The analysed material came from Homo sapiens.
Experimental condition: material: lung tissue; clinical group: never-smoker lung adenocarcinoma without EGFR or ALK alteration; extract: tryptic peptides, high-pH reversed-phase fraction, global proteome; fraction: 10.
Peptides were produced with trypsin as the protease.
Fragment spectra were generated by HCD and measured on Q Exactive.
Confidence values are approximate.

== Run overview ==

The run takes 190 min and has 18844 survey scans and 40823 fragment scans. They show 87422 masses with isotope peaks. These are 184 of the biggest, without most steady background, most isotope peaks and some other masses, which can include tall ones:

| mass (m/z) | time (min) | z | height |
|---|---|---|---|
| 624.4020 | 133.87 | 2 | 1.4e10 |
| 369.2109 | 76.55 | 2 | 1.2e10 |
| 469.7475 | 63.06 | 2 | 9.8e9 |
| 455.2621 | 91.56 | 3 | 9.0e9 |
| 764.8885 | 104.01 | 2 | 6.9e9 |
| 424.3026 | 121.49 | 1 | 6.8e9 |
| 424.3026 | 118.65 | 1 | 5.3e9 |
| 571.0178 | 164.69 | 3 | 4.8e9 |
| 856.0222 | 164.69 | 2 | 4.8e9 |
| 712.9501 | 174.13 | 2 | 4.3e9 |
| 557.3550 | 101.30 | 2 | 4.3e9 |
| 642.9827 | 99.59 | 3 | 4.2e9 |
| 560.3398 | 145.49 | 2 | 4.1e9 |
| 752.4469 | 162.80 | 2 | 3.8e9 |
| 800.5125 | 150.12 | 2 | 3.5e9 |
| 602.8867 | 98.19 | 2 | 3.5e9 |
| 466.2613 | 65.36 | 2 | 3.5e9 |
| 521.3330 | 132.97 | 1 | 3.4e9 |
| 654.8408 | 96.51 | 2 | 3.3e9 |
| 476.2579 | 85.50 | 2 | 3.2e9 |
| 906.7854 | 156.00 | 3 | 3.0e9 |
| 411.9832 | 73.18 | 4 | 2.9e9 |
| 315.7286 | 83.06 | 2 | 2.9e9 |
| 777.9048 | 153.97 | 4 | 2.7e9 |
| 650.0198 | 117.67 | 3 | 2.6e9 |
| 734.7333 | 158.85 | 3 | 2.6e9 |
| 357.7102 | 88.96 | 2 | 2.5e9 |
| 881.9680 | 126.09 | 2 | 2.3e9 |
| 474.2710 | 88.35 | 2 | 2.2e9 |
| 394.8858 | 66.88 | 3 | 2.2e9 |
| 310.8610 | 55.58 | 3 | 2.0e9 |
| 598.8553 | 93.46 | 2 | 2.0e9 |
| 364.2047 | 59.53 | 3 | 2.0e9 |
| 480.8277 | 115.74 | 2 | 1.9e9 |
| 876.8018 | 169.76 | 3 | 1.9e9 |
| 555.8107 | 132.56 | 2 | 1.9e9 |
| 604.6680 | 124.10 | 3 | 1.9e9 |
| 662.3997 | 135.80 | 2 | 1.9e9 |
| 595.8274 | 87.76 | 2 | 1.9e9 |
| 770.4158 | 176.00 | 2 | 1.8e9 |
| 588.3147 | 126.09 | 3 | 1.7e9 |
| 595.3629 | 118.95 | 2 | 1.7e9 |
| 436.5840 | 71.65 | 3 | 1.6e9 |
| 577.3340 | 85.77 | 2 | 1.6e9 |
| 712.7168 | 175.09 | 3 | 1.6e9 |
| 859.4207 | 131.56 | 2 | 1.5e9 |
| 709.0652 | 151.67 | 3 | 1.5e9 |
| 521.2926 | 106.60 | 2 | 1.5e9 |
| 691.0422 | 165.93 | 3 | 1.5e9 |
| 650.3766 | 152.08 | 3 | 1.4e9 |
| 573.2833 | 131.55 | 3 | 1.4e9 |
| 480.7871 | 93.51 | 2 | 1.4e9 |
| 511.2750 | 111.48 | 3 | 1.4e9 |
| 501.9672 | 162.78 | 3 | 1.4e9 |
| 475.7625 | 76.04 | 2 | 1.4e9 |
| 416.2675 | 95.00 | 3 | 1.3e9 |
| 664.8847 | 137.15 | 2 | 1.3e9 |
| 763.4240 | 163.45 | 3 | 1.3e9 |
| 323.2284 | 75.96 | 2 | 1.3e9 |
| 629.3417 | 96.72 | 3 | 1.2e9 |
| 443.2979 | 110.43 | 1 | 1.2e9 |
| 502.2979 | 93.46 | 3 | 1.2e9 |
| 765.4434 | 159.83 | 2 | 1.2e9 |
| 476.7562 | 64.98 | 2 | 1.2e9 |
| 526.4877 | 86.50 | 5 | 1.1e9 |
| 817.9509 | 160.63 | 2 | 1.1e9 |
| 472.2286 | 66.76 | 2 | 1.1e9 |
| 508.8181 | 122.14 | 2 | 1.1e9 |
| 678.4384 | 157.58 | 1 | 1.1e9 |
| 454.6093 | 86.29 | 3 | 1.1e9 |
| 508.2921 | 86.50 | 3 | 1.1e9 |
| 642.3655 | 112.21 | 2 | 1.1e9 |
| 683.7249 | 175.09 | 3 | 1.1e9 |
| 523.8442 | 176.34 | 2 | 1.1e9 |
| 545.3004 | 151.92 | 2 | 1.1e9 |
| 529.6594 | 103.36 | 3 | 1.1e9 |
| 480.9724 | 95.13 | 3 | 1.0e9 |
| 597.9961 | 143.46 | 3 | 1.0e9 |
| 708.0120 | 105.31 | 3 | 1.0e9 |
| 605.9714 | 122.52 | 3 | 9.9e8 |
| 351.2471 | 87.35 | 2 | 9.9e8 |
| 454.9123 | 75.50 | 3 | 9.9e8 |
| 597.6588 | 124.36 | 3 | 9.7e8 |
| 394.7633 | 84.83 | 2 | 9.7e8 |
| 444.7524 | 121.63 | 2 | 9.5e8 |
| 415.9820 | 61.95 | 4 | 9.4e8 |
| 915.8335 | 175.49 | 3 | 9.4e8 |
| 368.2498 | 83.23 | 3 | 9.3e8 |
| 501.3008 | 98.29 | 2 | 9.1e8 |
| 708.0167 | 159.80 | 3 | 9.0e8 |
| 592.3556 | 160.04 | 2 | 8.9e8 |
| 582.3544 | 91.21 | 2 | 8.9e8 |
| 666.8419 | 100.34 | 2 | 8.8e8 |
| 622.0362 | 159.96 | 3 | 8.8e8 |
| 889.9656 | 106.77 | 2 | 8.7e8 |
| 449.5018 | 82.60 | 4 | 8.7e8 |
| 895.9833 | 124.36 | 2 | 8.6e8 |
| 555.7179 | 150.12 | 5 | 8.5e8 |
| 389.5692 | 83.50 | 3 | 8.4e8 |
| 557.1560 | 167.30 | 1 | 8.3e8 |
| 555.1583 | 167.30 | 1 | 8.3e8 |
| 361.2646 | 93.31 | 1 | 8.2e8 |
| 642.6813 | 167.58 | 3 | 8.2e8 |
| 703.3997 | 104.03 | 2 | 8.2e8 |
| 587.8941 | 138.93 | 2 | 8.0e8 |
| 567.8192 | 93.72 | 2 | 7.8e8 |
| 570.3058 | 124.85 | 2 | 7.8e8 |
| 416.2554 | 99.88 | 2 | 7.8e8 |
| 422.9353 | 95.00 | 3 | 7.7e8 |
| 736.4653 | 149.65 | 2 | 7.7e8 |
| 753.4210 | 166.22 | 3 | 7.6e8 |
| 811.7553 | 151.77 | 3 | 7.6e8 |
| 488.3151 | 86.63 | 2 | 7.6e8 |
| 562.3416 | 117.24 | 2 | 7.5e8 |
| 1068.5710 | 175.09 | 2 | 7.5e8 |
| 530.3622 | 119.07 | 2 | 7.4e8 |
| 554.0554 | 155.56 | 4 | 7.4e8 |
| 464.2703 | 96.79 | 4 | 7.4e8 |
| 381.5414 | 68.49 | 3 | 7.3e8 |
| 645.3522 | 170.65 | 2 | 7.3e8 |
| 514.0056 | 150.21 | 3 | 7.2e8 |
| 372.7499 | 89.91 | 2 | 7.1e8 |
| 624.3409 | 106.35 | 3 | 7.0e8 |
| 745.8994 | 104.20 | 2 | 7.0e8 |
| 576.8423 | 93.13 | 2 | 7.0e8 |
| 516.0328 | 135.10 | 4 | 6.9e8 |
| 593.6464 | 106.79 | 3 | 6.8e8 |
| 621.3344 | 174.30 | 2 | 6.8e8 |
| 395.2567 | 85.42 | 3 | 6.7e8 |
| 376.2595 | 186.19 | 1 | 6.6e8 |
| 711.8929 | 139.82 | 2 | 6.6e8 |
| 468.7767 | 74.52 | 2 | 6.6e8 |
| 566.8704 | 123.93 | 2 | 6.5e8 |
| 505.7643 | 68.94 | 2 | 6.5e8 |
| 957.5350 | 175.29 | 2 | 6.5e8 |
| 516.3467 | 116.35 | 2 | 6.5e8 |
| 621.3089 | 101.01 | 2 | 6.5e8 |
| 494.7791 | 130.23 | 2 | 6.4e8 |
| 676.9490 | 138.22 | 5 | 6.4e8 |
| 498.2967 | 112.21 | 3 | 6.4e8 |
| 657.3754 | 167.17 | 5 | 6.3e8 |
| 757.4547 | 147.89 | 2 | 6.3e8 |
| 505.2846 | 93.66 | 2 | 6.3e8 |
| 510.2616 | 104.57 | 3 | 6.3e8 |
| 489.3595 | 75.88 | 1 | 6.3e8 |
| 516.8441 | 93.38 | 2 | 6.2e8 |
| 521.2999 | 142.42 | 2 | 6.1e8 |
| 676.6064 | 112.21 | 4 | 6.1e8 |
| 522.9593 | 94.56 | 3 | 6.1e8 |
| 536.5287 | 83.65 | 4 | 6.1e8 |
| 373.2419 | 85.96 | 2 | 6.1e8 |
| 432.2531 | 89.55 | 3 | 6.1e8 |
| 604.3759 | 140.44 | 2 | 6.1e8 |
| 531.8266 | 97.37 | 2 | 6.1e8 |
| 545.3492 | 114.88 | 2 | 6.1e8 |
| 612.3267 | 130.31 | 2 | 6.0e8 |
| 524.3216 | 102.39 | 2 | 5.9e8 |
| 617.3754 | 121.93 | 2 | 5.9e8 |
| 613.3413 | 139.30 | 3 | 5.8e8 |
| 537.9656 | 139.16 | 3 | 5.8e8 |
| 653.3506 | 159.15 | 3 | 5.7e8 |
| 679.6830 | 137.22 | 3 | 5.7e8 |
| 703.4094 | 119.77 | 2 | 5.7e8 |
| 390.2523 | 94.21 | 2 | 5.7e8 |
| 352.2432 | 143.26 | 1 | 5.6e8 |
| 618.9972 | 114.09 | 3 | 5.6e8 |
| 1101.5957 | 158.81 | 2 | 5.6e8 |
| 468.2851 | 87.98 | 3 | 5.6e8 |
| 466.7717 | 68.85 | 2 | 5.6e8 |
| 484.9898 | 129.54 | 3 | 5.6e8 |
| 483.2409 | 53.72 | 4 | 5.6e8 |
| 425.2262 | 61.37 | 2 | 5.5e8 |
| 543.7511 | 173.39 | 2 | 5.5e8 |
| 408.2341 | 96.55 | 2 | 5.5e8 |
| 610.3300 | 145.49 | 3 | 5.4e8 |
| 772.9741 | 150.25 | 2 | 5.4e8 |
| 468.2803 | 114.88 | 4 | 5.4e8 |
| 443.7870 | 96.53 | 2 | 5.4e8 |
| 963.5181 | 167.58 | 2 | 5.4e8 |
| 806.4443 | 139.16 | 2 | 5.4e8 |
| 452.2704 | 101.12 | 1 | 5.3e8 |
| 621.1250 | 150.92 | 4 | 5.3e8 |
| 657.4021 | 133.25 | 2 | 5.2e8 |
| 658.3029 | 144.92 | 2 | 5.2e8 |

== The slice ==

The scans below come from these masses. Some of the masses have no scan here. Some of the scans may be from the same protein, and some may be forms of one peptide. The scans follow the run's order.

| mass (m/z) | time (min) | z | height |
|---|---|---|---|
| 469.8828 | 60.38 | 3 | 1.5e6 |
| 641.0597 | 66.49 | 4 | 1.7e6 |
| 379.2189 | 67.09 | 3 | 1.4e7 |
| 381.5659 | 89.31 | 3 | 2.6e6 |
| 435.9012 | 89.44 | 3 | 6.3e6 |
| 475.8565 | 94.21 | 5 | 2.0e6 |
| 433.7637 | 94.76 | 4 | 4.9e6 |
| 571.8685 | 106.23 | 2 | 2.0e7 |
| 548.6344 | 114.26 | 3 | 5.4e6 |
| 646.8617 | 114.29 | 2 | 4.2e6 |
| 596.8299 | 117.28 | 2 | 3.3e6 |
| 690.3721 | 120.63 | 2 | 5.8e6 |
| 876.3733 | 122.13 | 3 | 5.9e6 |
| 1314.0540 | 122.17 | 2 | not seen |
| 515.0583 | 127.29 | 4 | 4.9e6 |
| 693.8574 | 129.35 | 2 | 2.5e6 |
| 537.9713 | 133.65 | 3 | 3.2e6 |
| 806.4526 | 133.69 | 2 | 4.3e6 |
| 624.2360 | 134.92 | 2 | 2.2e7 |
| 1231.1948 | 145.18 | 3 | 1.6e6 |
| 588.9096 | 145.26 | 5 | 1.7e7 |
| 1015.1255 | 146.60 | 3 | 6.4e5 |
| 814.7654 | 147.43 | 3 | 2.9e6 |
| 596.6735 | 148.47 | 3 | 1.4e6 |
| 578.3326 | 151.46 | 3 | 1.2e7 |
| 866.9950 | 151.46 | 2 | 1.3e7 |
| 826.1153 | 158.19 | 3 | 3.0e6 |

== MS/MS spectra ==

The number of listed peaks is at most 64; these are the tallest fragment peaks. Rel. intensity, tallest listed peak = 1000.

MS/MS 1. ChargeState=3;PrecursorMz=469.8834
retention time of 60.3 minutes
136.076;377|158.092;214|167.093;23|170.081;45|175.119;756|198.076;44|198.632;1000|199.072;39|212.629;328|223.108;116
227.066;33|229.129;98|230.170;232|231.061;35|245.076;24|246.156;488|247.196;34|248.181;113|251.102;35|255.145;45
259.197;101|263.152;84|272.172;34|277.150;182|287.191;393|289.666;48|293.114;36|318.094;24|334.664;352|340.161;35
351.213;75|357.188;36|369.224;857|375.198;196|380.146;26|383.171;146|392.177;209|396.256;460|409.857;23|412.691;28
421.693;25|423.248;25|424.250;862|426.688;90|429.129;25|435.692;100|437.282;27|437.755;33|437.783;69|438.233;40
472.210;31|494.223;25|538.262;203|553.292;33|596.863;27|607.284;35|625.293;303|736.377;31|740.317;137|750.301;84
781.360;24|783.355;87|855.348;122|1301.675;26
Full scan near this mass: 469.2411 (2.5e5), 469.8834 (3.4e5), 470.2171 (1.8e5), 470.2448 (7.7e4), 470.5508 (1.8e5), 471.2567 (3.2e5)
Peaks accounted for: y1 +R at 175.119, y2 +A at 246.156, y3 +E at 375.198, y4 +Y at 538.262, y5 +S at 625.293, y6 +D at 740.317, y7 +D at 855.348, b1 +[TMT6plex]-G at 287.191, b2 +H at 424.250, b2^2 at 212.629, b3 +E at 553.292, b3^2 at 277.150, b4^2 +D at 334.664, b5^2 +D at 392.177, b6^2 +S at 435.692, y1-17 at 158.092, y2-17 at 229.129, y3-18 at 357.188, y5-18 at 607.284, b5-18^2 at 383.171, b6-18^2 at 426.688, a1 at 259.197, a2 at 396.256, SY-28 internal at 223.108, ED-18 internal at 227.066, DD internal at 231.061, ED internal at 245.076, SY internal at 251.102, YE internal at 293.114, DDS internal at 318.094, SYE internal at 380.146, imm Y at 136.076, intact tag at 230.170
Shortlist:
1. [TMT6plex]-GHEDDSYEAR (99%)
Protein: Activity-dependent neuroprotector homeobox protein (ADNP, Q9H2P0)

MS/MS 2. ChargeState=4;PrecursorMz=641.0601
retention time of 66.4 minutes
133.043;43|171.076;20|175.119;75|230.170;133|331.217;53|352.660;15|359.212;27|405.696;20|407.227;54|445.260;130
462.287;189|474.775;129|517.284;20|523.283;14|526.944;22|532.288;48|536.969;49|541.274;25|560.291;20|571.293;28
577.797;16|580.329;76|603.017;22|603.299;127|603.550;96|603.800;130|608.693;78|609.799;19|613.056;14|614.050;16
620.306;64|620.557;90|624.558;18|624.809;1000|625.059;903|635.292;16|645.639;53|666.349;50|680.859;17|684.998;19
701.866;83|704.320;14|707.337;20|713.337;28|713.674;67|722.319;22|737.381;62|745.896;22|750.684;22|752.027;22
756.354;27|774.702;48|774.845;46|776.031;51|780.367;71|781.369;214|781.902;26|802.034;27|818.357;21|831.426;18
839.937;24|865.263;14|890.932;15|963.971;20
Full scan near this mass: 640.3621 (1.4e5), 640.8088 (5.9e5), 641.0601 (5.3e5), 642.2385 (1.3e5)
Peaks accounted for: y1 +R at 175.119, y7^2 at 474.775, y8^2 +D at 532.288, y9^3 +R at 407.227, y12^2 +AAE at 745.896, y14^2 +TS at 839.937, y14^3 at 560.291, b1 +[TMT6plex]-E at 359.212, b3 +M[Oxidation]E at 635.292, b4 +S at 722.319, y8-18^2 at 523.283, y10-17^2 at 666.349, y11-17^2 at 701.866, y12-17^2 at 737.381, y14-17^2 at 831.426, b3-64 at 571.293, b5-64 at 818.357, a1 at 331.217, prec-64^4 at 624.809, imm C(cam) at 133.043, intact tag at 230.170, prec-64^4 isotope at 625.059
Shortlist:
1. [TMT6plex]-EM[Oxidation]ESC[Carbamidomethyl]TSAAERDGSGTNK[TMT6plex]R isolated at M+1 (90%)
Protein: Proline dehydrogenase 1, mitochondrial (PRODH, O43272)

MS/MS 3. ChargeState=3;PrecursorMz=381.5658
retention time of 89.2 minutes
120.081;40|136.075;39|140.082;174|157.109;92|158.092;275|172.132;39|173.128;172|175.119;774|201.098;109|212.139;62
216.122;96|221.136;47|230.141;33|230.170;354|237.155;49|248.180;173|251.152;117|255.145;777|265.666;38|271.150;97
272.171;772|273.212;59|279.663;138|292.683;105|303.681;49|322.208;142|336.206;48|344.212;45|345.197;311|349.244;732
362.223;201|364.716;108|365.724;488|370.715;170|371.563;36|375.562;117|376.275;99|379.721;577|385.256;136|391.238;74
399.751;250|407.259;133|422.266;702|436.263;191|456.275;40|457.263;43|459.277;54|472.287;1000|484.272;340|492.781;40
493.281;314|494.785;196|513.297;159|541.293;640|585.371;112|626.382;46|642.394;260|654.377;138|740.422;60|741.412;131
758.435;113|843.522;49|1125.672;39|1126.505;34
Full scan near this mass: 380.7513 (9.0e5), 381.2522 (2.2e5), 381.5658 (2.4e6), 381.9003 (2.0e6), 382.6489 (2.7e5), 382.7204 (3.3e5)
Peaks accounted for: y1 +R at 175.119, y2 +P at 272.171, y3 +I at 385.256, y4 +S at 472.287, y5 +L at 585.371, y6 +G at 642.394, y7^2 +R at 399.751, b1 +[TMT6plex]-D at 345.197, b2^2 +R at 251.152, b3^2 +G at 279.663, b4^2 +L at 336.206, b5 +S at 758.435, b5^2 at 379.721, b6^2 +I at 436.263, y1-18 at 157.109, y1-17 at 158.092, y2-17 at 255.145, y7-17^2 at 391.238, b2-17 at 484.272, b3-17 at 541.293, b3-17^2 at 271.150, b4-17 at 654.377, b5-18 at 740.422, b5-17 at 741.412, b5-18^2 at 370.715, prec-18^3 at 375.562, intact tag at 230.170
Shortlist:
1. [TMT6plex]-DRGLSIPR (99%)
Protein: U6 snRNA-associated Sm-like protein LSm1 (LSM1, O15116)

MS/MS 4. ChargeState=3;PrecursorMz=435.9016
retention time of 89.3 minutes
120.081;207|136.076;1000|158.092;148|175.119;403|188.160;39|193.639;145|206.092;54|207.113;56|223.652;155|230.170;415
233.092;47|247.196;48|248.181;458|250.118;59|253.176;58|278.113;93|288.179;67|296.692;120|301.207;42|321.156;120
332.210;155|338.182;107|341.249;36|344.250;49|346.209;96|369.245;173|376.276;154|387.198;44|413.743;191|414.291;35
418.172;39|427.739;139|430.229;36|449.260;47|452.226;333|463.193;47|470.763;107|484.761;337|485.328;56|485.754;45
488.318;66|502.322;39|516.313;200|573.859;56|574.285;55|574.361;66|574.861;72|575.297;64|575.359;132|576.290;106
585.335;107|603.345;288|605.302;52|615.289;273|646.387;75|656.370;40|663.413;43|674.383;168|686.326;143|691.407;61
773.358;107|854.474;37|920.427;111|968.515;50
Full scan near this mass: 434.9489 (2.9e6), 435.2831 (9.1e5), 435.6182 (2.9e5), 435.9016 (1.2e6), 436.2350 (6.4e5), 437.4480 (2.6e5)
Peaks accounted for: y1 +R at 175.119, y2 +Y at 338.182, y3 +N at 452.226, y4 +Y at 615.289, y5 +A at 686.326, y6 +S at 773.358, y7 +F at 920.427, b1^2 +[TMT6plex]-R at 193.639, b4 +FSA at 691.407, b4^2 at 346.209, b5 +Y at 854.474, b5^2 at 427.739, b6 +N at 968.515, b6^2 at 484.761, y1-17 at 158.092, y2-17 at 321.156, b2-17 at 516.313, b3-17 at 603.345, b4-17 at 674.383, a4 at 663.413, prec-17^3 at 430.229, YN-28 internal at 250.118, YN internal at 278.113, imm F at 120.081, imm Y at 136.076, intact tag at 230.170
Shortlist:
1. [TMT6plex]-RFSAYNYR (99%)
Protein: LYR motif-containing protein 4 (LYRM4, Q9HD34)

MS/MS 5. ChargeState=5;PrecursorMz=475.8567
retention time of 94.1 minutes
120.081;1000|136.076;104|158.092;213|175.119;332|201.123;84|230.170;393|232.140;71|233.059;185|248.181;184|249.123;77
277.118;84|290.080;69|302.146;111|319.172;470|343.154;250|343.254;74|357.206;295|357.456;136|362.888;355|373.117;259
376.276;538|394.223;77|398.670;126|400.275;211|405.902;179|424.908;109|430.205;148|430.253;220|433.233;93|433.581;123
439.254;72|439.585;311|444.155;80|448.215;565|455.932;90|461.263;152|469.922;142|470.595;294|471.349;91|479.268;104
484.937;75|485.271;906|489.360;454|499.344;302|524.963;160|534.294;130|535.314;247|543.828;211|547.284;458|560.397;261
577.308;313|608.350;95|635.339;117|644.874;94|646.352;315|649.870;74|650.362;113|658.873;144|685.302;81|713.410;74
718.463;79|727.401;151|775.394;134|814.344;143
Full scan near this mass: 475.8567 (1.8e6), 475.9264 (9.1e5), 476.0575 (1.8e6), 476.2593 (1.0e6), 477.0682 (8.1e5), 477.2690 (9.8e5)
Peaks accounted for: y1 +R at 175.119, y2 +G at 232.140, y3 +S at 319.172, y4 +E at 448.215, y5 +V at 547.284, y6 +V at 646.352, y7 +E at 775.394, b5^2 at 543.828, b5^3 at 362.888, b6^2 +E at 608.350, b6^3 at 405.902, b7^2 +T at 658.873, b7^3 at 439.585, b8^2 +H at 727.401, b8^3 at 485.271, b9^3 +F at 534.294, b10^3 +E at 577.308, y1-17 at 158.092, y3-17 at 302.146, y4-18 at 430.205, b5-17^2 at 535.314, b7-18^2 at 649.870, b7-17^2 at 650.362, FE-28 internal at 249.123, FE internal at 277.118, imm F at 120.081, intact tag at 230.170
Shortlist:
1. [TMT6plex]-RPMK[TMT6plex]DETHFEVVESGR (98%)
Protein: von Willebrand factor (VWF, P04275)

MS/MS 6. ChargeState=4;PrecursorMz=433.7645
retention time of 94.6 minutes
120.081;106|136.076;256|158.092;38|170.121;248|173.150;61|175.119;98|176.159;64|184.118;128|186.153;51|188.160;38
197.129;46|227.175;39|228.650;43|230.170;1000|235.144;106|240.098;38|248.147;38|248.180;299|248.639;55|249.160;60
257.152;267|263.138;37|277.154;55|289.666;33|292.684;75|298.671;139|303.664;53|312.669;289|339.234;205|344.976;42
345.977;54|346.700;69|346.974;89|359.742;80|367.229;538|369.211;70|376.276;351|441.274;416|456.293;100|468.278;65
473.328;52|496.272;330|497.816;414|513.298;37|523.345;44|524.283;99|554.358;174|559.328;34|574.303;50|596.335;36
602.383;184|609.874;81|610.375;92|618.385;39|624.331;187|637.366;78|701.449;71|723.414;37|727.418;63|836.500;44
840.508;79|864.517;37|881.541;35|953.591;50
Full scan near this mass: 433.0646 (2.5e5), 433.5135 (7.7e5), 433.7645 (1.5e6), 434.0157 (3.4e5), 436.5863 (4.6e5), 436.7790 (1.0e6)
Peaks accounted for: y1 +K[TMT6plex] at 376.276, y4^2 +VSR at 359.742, y5 +Y at 881.541, y5^2 at 441.274, y6^2 +L at 497.816, y7^2 +L at 554.358, y8^2 +Q at 618.385, b1 +[TMT6plex]-H at 367.229, b1^2 at 184.118, b2 +E at 496.272, b2^2 at 248.639, b3 +Q at 624.331, b3^2 at 312.669, b4^2 +L at 369.211, y3-17 at 602.383, y4-17 at 701.449, y5-17 at 864.517, y8-17^2 at 609.874, b3-18^2 at 303.664, a1 at 339.234, a2 at 468.278, a3 at 596.335, LL internal at 227.175, YV-28 internal at 235.144, LY-28 internal at 249.160, YV internal at 263.138, LY internal at 277.154, imm Y at 136.076, intact tag at 230.170, y8-17^2 isotope at 610.375
Shortlist:
1. [TMT6plex]-HEQLLYVSRK[TMT6plex] isolated at M+1 (99%)
Protein: Proline dehydrogenase 1, mitochondrial (PRODH, O43272)

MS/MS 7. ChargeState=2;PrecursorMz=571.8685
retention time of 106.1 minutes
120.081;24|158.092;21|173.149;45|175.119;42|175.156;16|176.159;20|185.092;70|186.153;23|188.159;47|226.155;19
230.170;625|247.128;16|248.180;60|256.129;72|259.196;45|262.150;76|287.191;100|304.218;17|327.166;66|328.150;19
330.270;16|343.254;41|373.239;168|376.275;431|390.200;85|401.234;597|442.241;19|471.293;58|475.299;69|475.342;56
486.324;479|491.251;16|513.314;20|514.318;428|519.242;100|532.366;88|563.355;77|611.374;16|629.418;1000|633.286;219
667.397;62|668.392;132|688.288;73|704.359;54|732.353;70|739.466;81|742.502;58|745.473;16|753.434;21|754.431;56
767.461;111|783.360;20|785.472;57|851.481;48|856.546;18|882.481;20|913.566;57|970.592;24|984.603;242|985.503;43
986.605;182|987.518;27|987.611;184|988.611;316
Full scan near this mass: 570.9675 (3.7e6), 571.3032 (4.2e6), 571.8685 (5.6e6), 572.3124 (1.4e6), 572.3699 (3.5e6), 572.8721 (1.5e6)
Peaks accounted for: y1 +K[TMT6plex] at 376.275, y2 +V at 475.342, y3 +G at 532.366, y4 +P at 629.418, y5 +L at 742.502, y6 +N at 856.546, b1 +[TMT6plex]-G at 287.191, b2 +N at 401.234, b3 +L at 514.318, b4 +P at 611.374, b5 +G at 668.392, b6 +V at 767.461, a1 at 259.196, a2 at 373.239, a3 at 486.324, a6 at 739.466, prec-17^2 at 563.355, intact tag at 230.170
Shortlist:
1. [TMT6plex]-GNLPGVK[TMT6plex] (99%)
Protein: Prolyl 4-hydroxylase subunit alpha-1 (P4HA1, P13674)
Looks chimeric with: [TMT6plex]-C[Carbamidomethyl]ENVQPSGSFK[TMT6plex], charge 3, m/z 570.97; its peaks: b2 at 519.242, b3 at 633.286, y4 at 667.397, b4 at 732.353, y5 at 754.431, y6 at 851.481

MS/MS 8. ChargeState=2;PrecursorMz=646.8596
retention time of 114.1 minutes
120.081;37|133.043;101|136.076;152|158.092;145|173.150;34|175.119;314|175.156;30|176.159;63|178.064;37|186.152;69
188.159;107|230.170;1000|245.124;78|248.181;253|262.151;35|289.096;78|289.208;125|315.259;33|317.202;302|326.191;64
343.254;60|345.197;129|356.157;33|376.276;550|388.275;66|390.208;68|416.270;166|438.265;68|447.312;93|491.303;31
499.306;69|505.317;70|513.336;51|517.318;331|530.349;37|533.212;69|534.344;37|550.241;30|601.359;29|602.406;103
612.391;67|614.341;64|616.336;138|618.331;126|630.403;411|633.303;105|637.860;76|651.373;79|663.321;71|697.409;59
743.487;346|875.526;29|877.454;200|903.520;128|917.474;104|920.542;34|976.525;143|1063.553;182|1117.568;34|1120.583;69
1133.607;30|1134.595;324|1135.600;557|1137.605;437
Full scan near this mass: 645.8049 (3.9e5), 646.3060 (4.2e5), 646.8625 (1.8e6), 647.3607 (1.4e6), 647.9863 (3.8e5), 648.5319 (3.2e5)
Peaks accounted for: y1 +R at 175.119, y2 +S at 262.151, y3 +Q at 390.208, y4 +C[Carbamidomethyl] at 550.241, y5 +L at 663.321, y7 +TL at 877.454, y8 +V at 976.525, b1 +[TMT6plex]-S at 317.202, b2 +V at 416.270, b3 +T at 517.318, b4 +L at 630.403, b5 +L at 743.487, b6 +C[Carbamidomethyl] at 903.520, y1-17 at 158.092, y2-17 at 245.124, y4-17 at 533.212, b3-18 at 499.306, b4-18 at 612.391, a1 at 289.208, a2 at 388.275, a4 at 602.406, a6 at 875.526, prec-18^2 at 637.860, imm C(cam) at 133.043, intact tag at 230.170
Shortlist:
1. [TMT6plex]-SVTLLC[Carbamidomethyl]QSR (90%)
Protein: Leukocyte immunoglobulin-like receptor subfamily B member 4 (LILRB4, Q8NHJ6)

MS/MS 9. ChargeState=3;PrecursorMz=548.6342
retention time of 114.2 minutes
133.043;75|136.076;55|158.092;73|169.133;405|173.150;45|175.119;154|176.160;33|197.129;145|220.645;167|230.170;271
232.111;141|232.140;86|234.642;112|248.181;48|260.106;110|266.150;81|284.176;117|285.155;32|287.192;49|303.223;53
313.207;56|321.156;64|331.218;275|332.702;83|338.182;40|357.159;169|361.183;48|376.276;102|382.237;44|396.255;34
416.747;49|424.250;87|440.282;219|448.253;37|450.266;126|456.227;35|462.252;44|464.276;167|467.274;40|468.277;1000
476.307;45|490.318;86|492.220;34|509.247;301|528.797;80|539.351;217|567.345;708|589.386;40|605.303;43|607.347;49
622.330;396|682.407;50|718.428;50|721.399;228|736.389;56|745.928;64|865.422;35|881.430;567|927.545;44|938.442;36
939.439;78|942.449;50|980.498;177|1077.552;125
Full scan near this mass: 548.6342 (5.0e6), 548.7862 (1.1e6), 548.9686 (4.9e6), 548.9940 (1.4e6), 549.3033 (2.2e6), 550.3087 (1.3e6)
Peaks accounted for: y1 +R at 175.119, y2 +Y at 338.182, y4 +GN at 509.247, y5 +L at 622.330, y6 +V at 721.399, y7 +C[Carbamidomethyl] at 881.430, y8 +V at 980.498, y9 +P at 1077.552, b1 +[TMT6plex]-T at 331.218, b2 +H at 468.277, b2^2 at 234.642, b3 +V at 567.345, b3^2 at 284.176, b4^2 +P at 332.702, b5^2 +V at 382.237, b6^2 +C[Carbamidomethyl] at 462.252, y1-17 at 158.092, y2-17 at 321.156, y4-17 at 492.220, y5-17 at 605.303, b2-18 at 450.266, a1 at 303.223, a2 at 440.282, a3 at 539.351, VP-28 internal at 169.133, VP internal at 197.129, VC[Carbamidomethyl]-28 internal at 232.111, VC[Carbamidomethyl] internal at 260.106, LGN internal at 285.155, PVC[Carbamidomethyl] internal at 357.159, VPVC[Carbamidomethyl] internal at 456.227, imm C(cam) at 133.043, imm Y at 136.076, intact tag at 230.170
Shortlist:
1. [TMT6plex]-THVPVC[Carbamidomethyl]VLGNYR (99%)
Protein: Rab-like protein 6 (RABL6, Q3YEC7)

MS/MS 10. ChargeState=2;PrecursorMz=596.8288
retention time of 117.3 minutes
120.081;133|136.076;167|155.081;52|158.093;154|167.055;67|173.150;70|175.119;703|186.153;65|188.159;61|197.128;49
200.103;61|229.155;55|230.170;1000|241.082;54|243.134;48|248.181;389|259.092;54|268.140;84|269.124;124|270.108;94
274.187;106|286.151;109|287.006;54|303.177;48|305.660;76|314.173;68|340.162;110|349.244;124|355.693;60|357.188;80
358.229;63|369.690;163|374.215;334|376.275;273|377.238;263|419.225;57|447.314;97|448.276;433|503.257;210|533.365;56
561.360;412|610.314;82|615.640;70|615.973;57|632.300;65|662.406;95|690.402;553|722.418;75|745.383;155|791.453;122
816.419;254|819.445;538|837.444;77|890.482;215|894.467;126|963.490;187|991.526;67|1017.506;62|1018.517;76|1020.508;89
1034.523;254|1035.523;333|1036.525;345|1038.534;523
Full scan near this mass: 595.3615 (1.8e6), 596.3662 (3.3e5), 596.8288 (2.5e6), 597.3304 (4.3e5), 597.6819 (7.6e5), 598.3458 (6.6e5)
Peaks accounted for: y1 +R at 175.119, y2 +Q at 303.177, y3 +A at 374.215, y4 +E at 503.257, y5 +E at 632.300, y6 +L at 745.383, y7 +A at 816.419, b1 +[TMT6plex]-F at 377.238, b2 +A at 448.276, b3 +L at 561.360, b4 +E at 690.402, b5 +E at 819.445, b6 +A at 890.482, y1-17 at 158.093, y2-17 at 286.151, y3-17 at 357.188, a1 at 349.244, a3 at 533.365, a4 at 662.406, a5 at 791.453, AQ internal at 200.103, EE-18 internal at 241.082, LE internal at 243.134, EE internal at 259.092, ALE internal at 314.173, imm F at 120.081, intact tag at 230.170
Shortlist:
1. [TMT6plex]-FALEEAQR (99%)
Protein: Oxysterol-binding protein-related protein 5 (OSBPL5, Q9H0X9)

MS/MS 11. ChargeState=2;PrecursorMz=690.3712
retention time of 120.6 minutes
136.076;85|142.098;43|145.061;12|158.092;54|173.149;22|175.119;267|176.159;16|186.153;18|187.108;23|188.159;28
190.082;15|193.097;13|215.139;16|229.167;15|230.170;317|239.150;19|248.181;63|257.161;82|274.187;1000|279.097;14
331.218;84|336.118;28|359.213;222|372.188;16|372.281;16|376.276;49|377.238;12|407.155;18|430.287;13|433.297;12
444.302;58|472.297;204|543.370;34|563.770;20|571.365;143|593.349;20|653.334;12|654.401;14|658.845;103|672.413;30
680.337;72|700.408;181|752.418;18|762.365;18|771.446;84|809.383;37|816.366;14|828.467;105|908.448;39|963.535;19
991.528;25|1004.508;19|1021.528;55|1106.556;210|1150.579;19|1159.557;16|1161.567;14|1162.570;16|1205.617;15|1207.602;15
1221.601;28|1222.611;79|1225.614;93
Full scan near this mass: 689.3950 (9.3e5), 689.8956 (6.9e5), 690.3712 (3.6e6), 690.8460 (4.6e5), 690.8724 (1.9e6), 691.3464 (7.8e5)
Peaks accounted for: y1 +R at 175.119, y2 +V at 274.187, y6 at 680.337, y7 +E at 809.383, y8 +V at 908.448, y9 +L at 1021.528, b1 +[TMT6plex]-E at 359.213, b2 +L at 472.297, b3 +V at 571.365, b4 +E at 700.408, b5 +A at 771.446, b6 +G at 828.467, b7 +Y at 991.528, b8 +D at 1106.556, b9 +V at 1205.617, y1-17 at 158.092, y2-17 at 257.161, y3-17 at 372.188, y9-17 at 1004.508, a1 at 331.218, a2 at 444.302, a3 at 543.370, a4 at 672.413, a7 at 963.535, YD internal at 279.097, GYD internal at 336.118, AGYD internal at 407.155, imm Y at 136.076, intact tag at 230.170
Shortlist:
1. [TMT6plex]-ELVEAGYDVR (99%)
Protein: Palmitoyltransferase ZDHHC13 (ZDHHC13, Q8IUH4) (or a close relative)

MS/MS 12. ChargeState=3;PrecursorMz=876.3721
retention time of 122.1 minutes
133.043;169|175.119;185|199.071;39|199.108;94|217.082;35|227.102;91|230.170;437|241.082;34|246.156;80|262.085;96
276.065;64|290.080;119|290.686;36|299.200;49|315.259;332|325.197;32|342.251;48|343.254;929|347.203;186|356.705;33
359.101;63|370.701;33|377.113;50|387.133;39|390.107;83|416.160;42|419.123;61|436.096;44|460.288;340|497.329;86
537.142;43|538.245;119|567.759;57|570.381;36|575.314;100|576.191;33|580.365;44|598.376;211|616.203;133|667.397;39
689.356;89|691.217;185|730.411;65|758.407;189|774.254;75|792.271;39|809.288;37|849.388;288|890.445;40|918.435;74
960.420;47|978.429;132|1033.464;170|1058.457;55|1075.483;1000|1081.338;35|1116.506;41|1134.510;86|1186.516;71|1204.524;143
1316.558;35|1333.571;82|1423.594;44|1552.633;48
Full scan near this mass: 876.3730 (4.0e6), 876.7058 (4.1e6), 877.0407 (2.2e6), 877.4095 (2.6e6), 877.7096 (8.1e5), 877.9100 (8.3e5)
Peaks accounted for: y1 +R at 175.119, y2 +A at 246.156, y3 +T at 347.203, y4 +I at 460.288, y5 +D at 575.314, y6 +N at 689.356, y7 +C[Carbamidomethyl] at 849.388, y8 +E at 978.429, y9 +P at 1075.483, y9^2 at 538.245, y10 +E at 1204.524, y11 +E at 1333.571, b1 +[TMT6plex]-I at 343.254, b3 +PG at 497.329, b4 +T at 598.376, b5 +C[Carbamidomethyl] at 758.407, b6 +C[Carbamidomethyl] at 918.435, b7 +D at 1033.464, b8 +T at 1134.510, b10 +C[Carbamidomethyl]E at 1423.594, b11 +E at 1552.633, y8-18 at 960.420, y9-17 at 1058.457, y10-18 at 1186.516, b4-18 at 580.365, b8-18 at 1116.506, a1 at 315.259, a4 at 570.381, a5 at 730.411, a6 at 890.445, DT-18 internal at 199.071, EP-28 internal at 199.108, DT internal at 217.082, EP internal at 227.102, TC[Carbamidomethyl] internal at 262.085, C[Carbamidomethyl]D internal at 276.065, C[Carbamidomethyl]E internal at 290.080, C[Carbamidomethyl]DT-18 internal at 359.101, C[Carbamidomethyl]DT internal at 377.113, PEC[Carbamidomethyl] internal at 387.133, C[Carbamidomethyl]ND internal at 390.107, PGTC[Carbamidomethyl] internal at 416.160, C[Carbamidomethyl]EE internal at 419.123, C[Carbamidomethyl]C[Carbamidomethyl]D internal at 436.096, TC[Carbamidomethyl]C[Carbamidomethyl]D internal at 537.142, PGTC[Carbamidomethyl]C[Carbamidomethyl] internal at 576.191, PEC[Carbamidomethyl]ND internal at 616.203, PGTC[Carbamidomethyl]C[Carbamidomethyl]D internal at 691.217, imm C(cam) at 133.043, intact tag at 230.170
Shortlist:
1. [TMT6plex]-IPGTC[Carbamidomethyl]C[Carbamidomethyl]DTC[Carbamidomethyl]EEPEC[Carbamidomethyl]NDITAR (99%)
Protein: von Willebrand factor (VWF, P04275)

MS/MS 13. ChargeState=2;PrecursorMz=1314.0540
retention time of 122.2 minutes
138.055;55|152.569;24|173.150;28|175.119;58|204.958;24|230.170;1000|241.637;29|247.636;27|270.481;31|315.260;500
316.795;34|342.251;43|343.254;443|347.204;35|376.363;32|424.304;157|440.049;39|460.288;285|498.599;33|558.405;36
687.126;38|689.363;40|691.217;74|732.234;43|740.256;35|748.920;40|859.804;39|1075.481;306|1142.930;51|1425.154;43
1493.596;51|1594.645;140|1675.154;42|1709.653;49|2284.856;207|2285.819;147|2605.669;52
Same neutral mass as scan 12, at another charge and at about the same time. Recurring here: scan 12's b1, y1, y3, y4, y6 and y9.
Peaks accounted for: y1 +R at 175.119, y3 +TA at 347.204, y4 +I at 460.288, y6 +ND at 689.363, y9 +PEC[Carbamidomethyl] at 1075.481, y12 +C[Carbamidomethyl]EE at 1493.596, y13 +T at 1594.645, y19 at 2284.856, y19^2 at 1142.930, b1 +[TMT6plex]-I at 343.254, a1 at 315.260, PGTC[Carbamidomethyl]C[Carbamidomethyl]D internal at 691.217, intact tag at 230.170
Shortlist:
1. [TMT6plex]-IPGTC[Carbamidomethyl]C[Carbamidomethyl]DTC[Carbamidomethyl]EEPEC[Carbamidomethyl]NDITAR (90%)
Protein: von Willebrand factor (VWF, P04275)

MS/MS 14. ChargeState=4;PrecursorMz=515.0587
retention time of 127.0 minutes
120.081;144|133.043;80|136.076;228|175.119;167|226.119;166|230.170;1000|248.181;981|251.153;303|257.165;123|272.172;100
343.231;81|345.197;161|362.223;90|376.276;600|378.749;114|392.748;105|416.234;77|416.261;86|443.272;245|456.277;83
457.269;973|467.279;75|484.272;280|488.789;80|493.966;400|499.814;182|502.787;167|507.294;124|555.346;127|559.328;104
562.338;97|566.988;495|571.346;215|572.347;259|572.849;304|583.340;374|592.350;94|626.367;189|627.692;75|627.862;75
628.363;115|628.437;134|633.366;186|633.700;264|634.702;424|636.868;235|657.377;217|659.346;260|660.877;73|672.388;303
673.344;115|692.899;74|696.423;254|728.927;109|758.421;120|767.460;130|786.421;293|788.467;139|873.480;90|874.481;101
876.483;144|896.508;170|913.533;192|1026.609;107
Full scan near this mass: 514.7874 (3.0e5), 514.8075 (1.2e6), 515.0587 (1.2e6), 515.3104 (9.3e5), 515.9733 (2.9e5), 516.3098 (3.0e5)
Peaks accounted for: y1 +K[TMT6plex] at 376.276, y5^2 at 467.279, y7^2 +LP at 572.347, y8^2 +E at 636.868, y9^2 +A at 672.388, y10^2 +L at 728.927, y12^3 +RV at 571.346, b1 +[TMT6plex]-D at 345.197, b2^2 +R at 251.153, b5^2 +VLA at 392.748, b6 +E at 913.533, b6^2 at 457.269, b7 +L at 1026.609, b8^2 +P at 562.338, b9^2 +Q at 626.367, y3-17 at 628.437, y4-17 at 788.467, y6-17^2 at 507.294, y8-18^2 at 627.862, b2-17 at 484.272, b3-17 at 583.340, b4-17 at 696.423, b5-17 at 767.460, b6-17 at 896.508, PQ internal at 226.119, imm C(cam) at 133.043, intact tag at 230.170, y7^2 isotope at 572.849, y8-18^2 isotope at 628.363
Shortlist:
1. [TMT6plex]-DRVLAELPQC[Carbamidomethyl]LRK[TMT6plex] isolated at M+1 (99%)
Protein: Ras-related protein Rab-34 (RAB34, Q9BZG1)

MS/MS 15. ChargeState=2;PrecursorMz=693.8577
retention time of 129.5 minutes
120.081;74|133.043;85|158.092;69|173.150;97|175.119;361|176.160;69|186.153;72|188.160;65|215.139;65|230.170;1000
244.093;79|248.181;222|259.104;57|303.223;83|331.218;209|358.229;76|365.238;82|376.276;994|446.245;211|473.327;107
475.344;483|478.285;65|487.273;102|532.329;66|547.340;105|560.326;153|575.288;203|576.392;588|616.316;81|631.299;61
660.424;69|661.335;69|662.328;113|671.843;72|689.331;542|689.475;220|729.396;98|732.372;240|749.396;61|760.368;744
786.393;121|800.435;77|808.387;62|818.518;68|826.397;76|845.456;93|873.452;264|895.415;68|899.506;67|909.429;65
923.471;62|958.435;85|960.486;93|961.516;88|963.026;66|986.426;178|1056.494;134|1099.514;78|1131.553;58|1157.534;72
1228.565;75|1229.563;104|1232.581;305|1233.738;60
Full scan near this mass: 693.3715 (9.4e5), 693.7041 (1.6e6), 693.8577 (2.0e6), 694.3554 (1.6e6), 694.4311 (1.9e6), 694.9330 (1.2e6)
Peaks accounted for: y1 +R at 175.119, y6 at 749.396, y7 +C[Carbamidomethyl] at 909.429, y8 +F at 1056.494, b1 +[TMT6plex]-T at 331.218, b2 +F at 478.285, b5 +C[Carbamidomethyl]TS at 826.397, b6 +C[Carbamidomethyl] at 986.426, b7 +L at 1099.514, y1-17 at 158.092, y6-17 at 732.372, b5-18 at 808.387, a1 at 303.223, a6 at 958.435, imm F at 120.081, imm C(cam) at 133.043, intact tag at 230.170
Shortlist:
1. [TMT6plex]-TFC[Carbamidomethyl]TSC[Carbamidomethyl]LIR (99%)
Protein: Palmitoyltransferase ZDHHC13 (ZDHHC13, Q8IUH4)

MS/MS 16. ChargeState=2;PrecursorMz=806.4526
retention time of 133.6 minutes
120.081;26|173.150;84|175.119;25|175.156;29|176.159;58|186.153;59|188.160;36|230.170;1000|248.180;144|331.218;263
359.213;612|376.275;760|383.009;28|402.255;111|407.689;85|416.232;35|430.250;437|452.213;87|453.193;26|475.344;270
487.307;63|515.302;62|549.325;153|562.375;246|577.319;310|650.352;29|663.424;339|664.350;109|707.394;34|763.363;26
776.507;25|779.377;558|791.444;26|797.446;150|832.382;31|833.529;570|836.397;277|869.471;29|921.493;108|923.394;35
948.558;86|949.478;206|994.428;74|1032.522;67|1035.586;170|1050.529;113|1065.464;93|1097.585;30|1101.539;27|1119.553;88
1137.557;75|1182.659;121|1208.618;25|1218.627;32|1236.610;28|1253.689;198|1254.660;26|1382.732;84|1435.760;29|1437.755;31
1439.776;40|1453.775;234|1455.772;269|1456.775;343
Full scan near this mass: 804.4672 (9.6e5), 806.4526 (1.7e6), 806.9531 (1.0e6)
Peaks accounted for: y1 +K[TMT6plex] at 376.275, y2 +V at 475.344, y3 +S at 562.375, y4 +T at 663.424, y5 +I at 776.507, y6 +G at 833.529, y7 +D at 948.558, y8 +S at 1035.586, y9 +F at 1182.659, y10 +A at 1253.689, b1 +[TMT6plex]-E at 359.213, b2 +A at 430.250, b3 +F at 577.319, b4 +S at 664.350, b5 +D at 779.377, b6 +G at 836.397, b7 +I at 949.478, b8 +T at 1050.529, b9 +S at 1137.557, b8-18 at 1032.522, b9-18 at 1119.553, b10-18 at 1218.627, a1 at 331.218, a2 at 402.255, a3 at 549.325, a7 at 921.493, prec-18^2 at 797.446, imm F at 120.081, intact tag at 230.170
Shortlist:
1. [TMT6plex]-EAFSDGITSVK[TMT6plex] (99%)
Protein: Asparagine synthetase [glutamine-hydrolyzing] (ASNS, P08243)

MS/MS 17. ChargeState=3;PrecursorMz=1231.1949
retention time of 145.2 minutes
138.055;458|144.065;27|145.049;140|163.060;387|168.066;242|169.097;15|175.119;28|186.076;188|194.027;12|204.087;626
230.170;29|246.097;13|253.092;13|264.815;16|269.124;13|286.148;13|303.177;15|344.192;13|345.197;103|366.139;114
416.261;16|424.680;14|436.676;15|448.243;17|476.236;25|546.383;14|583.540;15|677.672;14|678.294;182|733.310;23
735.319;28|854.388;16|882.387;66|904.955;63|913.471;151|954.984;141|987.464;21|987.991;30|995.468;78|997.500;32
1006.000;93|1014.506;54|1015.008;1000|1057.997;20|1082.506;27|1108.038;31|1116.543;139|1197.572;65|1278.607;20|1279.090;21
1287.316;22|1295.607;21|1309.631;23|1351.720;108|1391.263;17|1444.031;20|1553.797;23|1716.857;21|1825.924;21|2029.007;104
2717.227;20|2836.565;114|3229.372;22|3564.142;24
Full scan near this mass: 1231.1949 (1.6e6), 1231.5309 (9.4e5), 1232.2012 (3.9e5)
Peaks accounted for: y1 +R at 175.119, y2 +Q at 303.177, y3 +I at 416.261, b1 +[TMT6plex]-D at 345.197, b2 +M at 476.236, b4 +SD at 678.294, b5 +G at 735.319, b6 +F at 882.387, b7 +I at 995.468, b8 +S at 1082.506, b10 +NL at 1309.631, y2-17 at 286.148, a2 at 448.243, a6 at 854.388, HexNAc fragment at 138.055, HexNAc fragment at 144.065, HexNAc-2H2O at 168.066, HexNAc-H2O at 186.076, HexNAc at 204.087, HexHexNAc at 366.139, Y0^2 at 913.471, Y1^2 at 1015.008, Y2^2 at 1116.543, Y3^2 at 1197.572, Y4^2 at 1278.607, Y0 at 1825.924, Y1 at 2029.007, intact tag at 230.170
Shortlist:
1. [TMT6plex]-DMSDGFISN[Glycan:HexNAc2Hex9]LTIQR isolated at M+1 (90%)
Protein: Prolyl 4-hydroxylase subunit alpha-1 (P4HA1, P13674)

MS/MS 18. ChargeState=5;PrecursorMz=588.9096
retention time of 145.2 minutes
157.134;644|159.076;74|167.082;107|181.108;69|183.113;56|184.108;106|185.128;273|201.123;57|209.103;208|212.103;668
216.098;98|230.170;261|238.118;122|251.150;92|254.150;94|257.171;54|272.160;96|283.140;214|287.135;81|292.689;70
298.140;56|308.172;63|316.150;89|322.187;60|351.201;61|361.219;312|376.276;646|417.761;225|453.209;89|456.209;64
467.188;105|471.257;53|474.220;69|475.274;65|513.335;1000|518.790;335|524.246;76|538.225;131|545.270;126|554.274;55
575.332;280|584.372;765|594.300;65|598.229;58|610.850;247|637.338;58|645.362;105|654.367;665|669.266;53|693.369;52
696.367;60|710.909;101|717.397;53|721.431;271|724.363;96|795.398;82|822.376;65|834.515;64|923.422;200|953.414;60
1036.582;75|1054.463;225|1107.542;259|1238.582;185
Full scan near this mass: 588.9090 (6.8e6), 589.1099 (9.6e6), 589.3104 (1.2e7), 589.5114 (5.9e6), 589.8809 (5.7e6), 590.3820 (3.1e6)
Peaks accounted for: nothing assigned
Shortlist: unknown

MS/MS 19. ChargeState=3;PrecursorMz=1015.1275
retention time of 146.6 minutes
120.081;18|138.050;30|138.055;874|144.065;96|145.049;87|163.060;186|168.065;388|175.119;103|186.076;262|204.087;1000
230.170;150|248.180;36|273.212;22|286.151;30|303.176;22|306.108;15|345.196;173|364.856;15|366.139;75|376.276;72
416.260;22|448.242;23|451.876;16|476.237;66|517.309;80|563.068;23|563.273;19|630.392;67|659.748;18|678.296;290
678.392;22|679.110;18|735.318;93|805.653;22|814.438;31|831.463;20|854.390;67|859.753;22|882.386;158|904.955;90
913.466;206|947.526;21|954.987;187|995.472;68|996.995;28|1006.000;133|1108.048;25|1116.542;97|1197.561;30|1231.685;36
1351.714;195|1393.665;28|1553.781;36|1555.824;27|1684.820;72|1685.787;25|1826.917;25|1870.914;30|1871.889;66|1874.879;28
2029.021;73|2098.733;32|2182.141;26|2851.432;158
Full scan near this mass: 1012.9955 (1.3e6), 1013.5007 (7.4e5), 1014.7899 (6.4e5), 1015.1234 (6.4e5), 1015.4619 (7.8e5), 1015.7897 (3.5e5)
Peaks accounted for: y1 +R at 175.119, y2 +Q at 303.176, y3 +I at 416.260, y4 +T at 517.309, y5 +L at 630.392, y7 +SN at 831.463, b1 +[TMT6plex]-D at 345.196, b2 +M at 476.237, b3 +S at 563.273, b4 +D at 678.296, b5 +G at 735.318, b6 +F at 882.386, b7 +I at 995.472, y2-17 at 286.151, y7-17 at 814.438, a2 at 448.242, a6 at 854.390, HexNAc fragment at 138.055, HexNAc fragment at 144.065, HexNAc-2H2O at 168.065, HexNAc-H2O at 186.076, HexNAc at 204.087, HexHexNAc at 366.139, Y0^2 at 913.466, Y2^2 at 1116.542, Y1 at 2029.021, imm F at 120.081, intact tag at 230.170
Shortlist:
1. [TMT6plex]-DMSDGFISN[Glycan:HexNAc2Hex5]LTIQR isolated at M+1 (90%)
Protein: Prolyl 4-hydroxylase subunit alpha-1 (P4HA1, P13674)

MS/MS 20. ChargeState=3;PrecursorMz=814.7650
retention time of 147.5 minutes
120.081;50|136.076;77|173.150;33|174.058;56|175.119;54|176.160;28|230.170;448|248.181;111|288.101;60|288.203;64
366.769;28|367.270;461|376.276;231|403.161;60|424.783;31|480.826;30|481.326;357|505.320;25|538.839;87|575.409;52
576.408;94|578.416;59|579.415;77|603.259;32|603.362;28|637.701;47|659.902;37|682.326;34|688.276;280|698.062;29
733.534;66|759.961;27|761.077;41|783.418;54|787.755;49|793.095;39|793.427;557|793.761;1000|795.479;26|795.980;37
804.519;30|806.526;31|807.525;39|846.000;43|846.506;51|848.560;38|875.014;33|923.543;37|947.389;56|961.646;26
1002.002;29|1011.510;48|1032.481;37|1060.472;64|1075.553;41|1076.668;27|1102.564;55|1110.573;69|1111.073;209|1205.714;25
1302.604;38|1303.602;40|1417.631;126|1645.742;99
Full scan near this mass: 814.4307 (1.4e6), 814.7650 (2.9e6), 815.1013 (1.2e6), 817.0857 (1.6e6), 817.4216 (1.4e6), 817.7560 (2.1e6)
Peaks accounted for: y1 +K[TMT6plex] at 376.276, y2 +K[TMT6plex] at 733.534, y2^2 at 367.270, y3 +D at 848.560, y3^2 at 424.783, y4 +I at 961.646, y4^2 at 481.326, y5 +D at 1076.668, y5^2 at 538.839, y6 +E at 1205.714, y6^2 at 603.362, y7^2 +I at 659.902, y9^2 +SL at 759.961, y10^2 +A at 795.479, y11^2 +T at 846.000, b1 +[Acetyl]-M at 174.058, b2 +N at 288.101, b6-64 at 688.276, b9-64 at 947.389, b10-64 at 1060.472, b12-64 at 1302.604, b13-64 at 1417.631, b15-64 at 1645.742, prec-64^3 at 793.427, imm Y at 136.076, intact tag at 230.170, prec-64^3 isotope at 793.761, y10^2 isotope at 795.980, y11^2 isotope at 846.506, b12-64 isotope at 1303.602
Shortlist:
1. [Acetyl]-MNYM[Oxidation]PGTASLIEDIDK[TMT6plex]K[TMT6plex] (90%)
Protein: U6 snRNA-associated Sm-like protein LSm1 (LSM1, O15116)

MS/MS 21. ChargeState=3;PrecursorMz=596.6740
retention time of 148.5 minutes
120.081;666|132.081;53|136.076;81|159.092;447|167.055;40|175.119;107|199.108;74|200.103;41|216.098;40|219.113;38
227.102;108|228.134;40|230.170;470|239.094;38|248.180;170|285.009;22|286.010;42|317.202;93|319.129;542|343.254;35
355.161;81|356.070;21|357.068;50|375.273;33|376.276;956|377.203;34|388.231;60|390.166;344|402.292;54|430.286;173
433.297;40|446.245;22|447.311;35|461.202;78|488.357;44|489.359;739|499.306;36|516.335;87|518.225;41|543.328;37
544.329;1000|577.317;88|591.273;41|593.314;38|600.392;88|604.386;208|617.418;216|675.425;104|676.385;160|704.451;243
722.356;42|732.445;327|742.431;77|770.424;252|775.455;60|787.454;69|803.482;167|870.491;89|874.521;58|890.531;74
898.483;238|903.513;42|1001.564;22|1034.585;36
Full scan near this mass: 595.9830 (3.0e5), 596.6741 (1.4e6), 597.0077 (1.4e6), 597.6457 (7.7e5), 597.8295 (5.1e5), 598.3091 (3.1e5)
Peaks accounted for: y1 +K[TMT6plex] at 376.276, y2 +L at 489.359, y3 +Q at 617.418, y4 +S at 704.451, y5 +W at 890.531, b1 +[TMT6plex]-S at 317.202, b2 +L at 430.286, b3 +N at 544.329, b5 +PE at 770.424, b6 +Q at 898.483, y3-17 at 600.392, y6-17 at 1001.564, a2 at 402.292, a3 at 516.335, a5 at 742.431, a6 at 870.491, PE-28 internal at 199.108, SQ internal at 216.098, PE internal at 227.102, LN internal at 228.134, PEQ internal at 355.161, imm W at 159.092, intact tag at 230.170
Shortlist:
1. [TMT6plex]-SLNPEQWSQLK[TMT6plex] (99%)
Protein: Activated RNA polymerase II transcriptional coactivator p15 (SUB1, P53999)

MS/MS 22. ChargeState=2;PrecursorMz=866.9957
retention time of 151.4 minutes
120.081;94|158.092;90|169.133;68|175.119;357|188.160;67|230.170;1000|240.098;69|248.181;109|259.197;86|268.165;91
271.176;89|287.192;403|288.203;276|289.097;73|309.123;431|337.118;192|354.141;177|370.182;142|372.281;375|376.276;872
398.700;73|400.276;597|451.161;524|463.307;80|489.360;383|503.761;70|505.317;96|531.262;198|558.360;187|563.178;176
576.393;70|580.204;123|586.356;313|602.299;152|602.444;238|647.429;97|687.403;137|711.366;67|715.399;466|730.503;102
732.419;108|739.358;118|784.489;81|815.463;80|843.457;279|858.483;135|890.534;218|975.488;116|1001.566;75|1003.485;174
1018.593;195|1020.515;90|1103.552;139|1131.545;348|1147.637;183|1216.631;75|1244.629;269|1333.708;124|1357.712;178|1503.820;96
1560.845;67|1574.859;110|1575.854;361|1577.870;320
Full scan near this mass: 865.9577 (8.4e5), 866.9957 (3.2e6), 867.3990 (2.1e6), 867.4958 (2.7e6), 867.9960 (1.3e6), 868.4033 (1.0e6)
Peaks accounted for: y1 +K[TMT6plex] at 376.276, y2 +L at 489.360, y3 +L at 602.444, y4 +Q at 730.503, y5 +C[Carbamidomethyl] at 890.534, y6 +Q at 1018.593, y7 +E at 1147.637, y8 +W at 1333.708, b1 +[TMT6plex]-G at 287.192, b2 +L at 400.276, b3 +W at 586.356, b4 +E at 715.399, b5 +Q at 843.457, b6 +C[Carbamidomethyl] at 1003.485, b7 +Q at 1131.545, b8 +L at 1244.629, b9 +L at 1357.712, y6-17 at 1001.566, a1 at 259.197, a2 at 372.281, a3 at 558.360, a4 at 687.403, a5 at 815.463, a6 at 975.488, a7 at 1103.552, a8 at 1216.631, prec-17^2 at 858.483, QC[Carbamidomethyl] internal at 289.097, intact tag at 230.170
Shortlist:
1. [TMT6plex]-GLWEQC[Carbamidomethyl]QLLK[TMT6plex] (99%)
Protein: von Willebrand factor (VWF, P04275)

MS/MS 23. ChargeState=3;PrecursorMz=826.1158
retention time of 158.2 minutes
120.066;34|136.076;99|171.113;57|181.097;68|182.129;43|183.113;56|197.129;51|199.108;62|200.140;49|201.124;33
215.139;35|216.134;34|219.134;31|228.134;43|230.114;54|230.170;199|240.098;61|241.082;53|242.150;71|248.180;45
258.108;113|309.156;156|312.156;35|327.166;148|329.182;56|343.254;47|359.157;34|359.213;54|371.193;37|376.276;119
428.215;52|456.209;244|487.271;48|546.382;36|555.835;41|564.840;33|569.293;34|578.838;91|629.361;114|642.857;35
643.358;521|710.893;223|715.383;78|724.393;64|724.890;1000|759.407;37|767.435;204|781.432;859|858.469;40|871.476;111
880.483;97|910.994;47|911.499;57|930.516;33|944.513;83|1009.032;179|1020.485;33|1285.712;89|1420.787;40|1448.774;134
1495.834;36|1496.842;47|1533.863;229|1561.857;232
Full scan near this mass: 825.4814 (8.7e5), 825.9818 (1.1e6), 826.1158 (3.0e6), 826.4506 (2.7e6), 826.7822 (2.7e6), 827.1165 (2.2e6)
Peaks accounted for: y1 +T at 120.066, y2 +V at 219.134, b1 +[TMT6plex]-L at 343.254, b8^2 at 578.838, b9 +E at 1285.712, b9^2 at 643.358, b10 +Y at 1448.774, b10^2 at 724.890, b11 +I at 1561.857, b11^2 at 781.432, b13^2 +PT at 880.483, b14^2 +Q at 944.513, b15^2 +E at 1009.032, y2-18 at 201.124, y3-18 at 329.182, b13-18^2 at 871.476, a10 at 1420.787, a11 at 1533.863, PT-28 internal at 171.113, PT-18 internal at 181.097, PT internal at 199.108, QV-28 internal at 200.140, QV internal at 228.134, TQ internal at 230.114, QE-18 internal at 240.098, IQ internal at 242.150, QE internal at 258.108, PTQ-18 internal at 309.156, PTQ internal at 327.166, TQE internal at 359.157, QEI internal at 371.193, PTQE internal at 456.209, PTQEI internal at 569.293, imm Y at 136.076, intact tag at 230.170
Shortlist:
1. [TMT6plex]-LQGRPFVEEYIPTQEIQVT (99%)
Protein: Rab-like protein 6 (RABL6, Q3YEC7)

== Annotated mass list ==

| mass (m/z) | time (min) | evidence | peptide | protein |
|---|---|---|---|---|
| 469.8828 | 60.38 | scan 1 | [TMT6plex]-GHEDDSYEAR | ADNP |
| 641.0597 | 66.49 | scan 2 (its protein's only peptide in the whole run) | [TMT6plex]-EM[Oxidation]ESC[Carbamidomethyl]TSAAERDGSGTNK[TMT6plex]R isolated at M+1 | PRODH (rests on one peptide) |
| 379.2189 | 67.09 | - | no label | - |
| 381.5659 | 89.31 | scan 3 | [TMT6plex]-DRGLSIPR | LSM1 |
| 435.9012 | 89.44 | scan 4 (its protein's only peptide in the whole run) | [TMT6plex]-RFSAYNYR | LYRM4 (rests on one peptide) |
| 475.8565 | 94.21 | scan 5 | [TMT6plex]-RPMK[TMT6plex]DETHFEVVESGR | VWF |
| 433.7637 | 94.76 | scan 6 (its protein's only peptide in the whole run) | [TMT6plex]-HEQLLYVSRK[TMT6plex] isolated at M+1 | PRODH (rests on one peptide) |
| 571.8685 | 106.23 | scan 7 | [TMT6plex]-GNLPGVK[TMT6plex] | P4HA1 |
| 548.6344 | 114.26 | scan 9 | [TMT6plex]-THVPVC[Carbamidomethyl]VLGNYR | RABL6 |
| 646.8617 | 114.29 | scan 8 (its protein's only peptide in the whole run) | [TMT6plex]-SVTLLC[Carbamidomethyl]QSR | LILRB4 (rests on one peptide) |
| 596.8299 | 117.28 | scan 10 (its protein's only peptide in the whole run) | [TMT6plex]-FALEEAQR | OSBPL5 (rests on one peptide) |
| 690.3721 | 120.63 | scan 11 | [TMT6plex]-ELVEAGYDVR | ZDHHC13 (or a close relative) |
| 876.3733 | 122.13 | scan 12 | [TMT6plex]-IPGTC[Carbamidomethyl]C[Carbamidomethyl]DTC[Carbamidomethyl]EEPEC[Carbamidomethyl]NDITAR | VWF |
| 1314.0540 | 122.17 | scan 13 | [TMT6plex]-IPGTC[Carbamidomethyl]C[Carbamidomethyl]DTC[Carbamidomethyl]EEPEC[Carbamidomethyl]NDITAR | VWF |
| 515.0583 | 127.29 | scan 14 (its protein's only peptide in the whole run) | [TMT6plex]-DRVLAELPQC[Carbamidomethyl]LRK[TMT6plex] isolated at M+1 | RAB34 (rests on one peptide) |
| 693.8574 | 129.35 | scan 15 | [TMT6plex]-TFC[Carbamidomethyl]TSC[Carbamidomethyl]LIR | ZDHHC13 |
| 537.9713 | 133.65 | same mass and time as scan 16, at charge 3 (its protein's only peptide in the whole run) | [TMT6plex]-EAFSDGITSVK[TMT6plex] | ASNS (rests on one peptide) |
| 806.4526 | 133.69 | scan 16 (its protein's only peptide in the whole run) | [TMT6plex]-EAFSDGITSVK[TMT6plex] | ASNS (rests on one peptide) |
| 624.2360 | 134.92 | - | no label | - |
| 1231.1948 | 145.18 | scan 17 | [TMT6plex]-DMSDGFISN[Glycan:HexNAc2Hex9]LTIQR isolated at M+1 | P4HA1 |
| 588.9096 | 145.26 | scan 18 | no label | - |
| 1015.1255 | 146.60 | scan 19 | [TMT6plex]-DMSDGFISN[Glycan:HexNAc2Hex5]LTIQR isolated at M+1 | P4HA1 |
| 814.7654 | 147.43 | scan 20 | [Acetyl]-MNYM[Oxidation]PGTASLIEDIDK[TMT6plex]K[TMT6plex] | LSM1 |
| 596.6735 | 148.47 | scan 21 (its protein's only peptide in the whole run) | [TMT6plex]-SLNPEQWSQLK[TMT6plex] | SUB1 (rests on one peptide) |
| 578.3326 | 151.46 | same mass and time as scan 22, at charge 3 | [TMT6plex]-GLWEQC[Carbamidomethyl]QLLK[TMT6plex] | VWF |
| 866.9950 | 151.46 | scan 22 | [TMT6plex]-GLWEQC[Carbamidomethyl]QLLK[TMT6plex] | VWF |
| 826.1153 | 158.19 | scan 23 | [TMT6plex]-LQGRPFVEEYIPTQEIQVT | RABL6 |

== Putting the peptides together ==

- Scans 2 and 6: 2 peptides of Proline dehydrogenase 1, mitochondrial (PRODH, O43272). These scans cover residues 89-98 and 159-177 of its 600 residues.
- Scans 3 and 20: 2 peptides of U6 snRNA-associated Sm-like protein LSm1 (LSM1, O15116). These scans cover residues 1-17 and 119-126 of its 133 residues.
- Scans 5, 12, 13 and 22: 3 peptides of von Willebrand factor (VWF, P04275). These scans cover residues 220-229, 945-960 and 2711-2730 of its 2813 residues.
- Scans 7, 17 and 19: 2 peptides of Prolyl 4-hydroxylase subunit alpha-1 (P4HA1, P13674). These scans cover residues 105-118 and 151-157 of its 534 residues.
- Scans 9 and 23: 2 peptides of Rab-like protein 6 (RABL6, Q3YEC7). These scans cover residues 63-81 and 167-178 of its 729 residues.
- Scans 11 and 15: 2 peptides of Palmitoyltransferase ZDHHC13 (ZDHHC13, Q8IUH4). These scans cover residues 67-76 and 426-434 of its 622 residues. 1 of the peptides could also come from a close relative.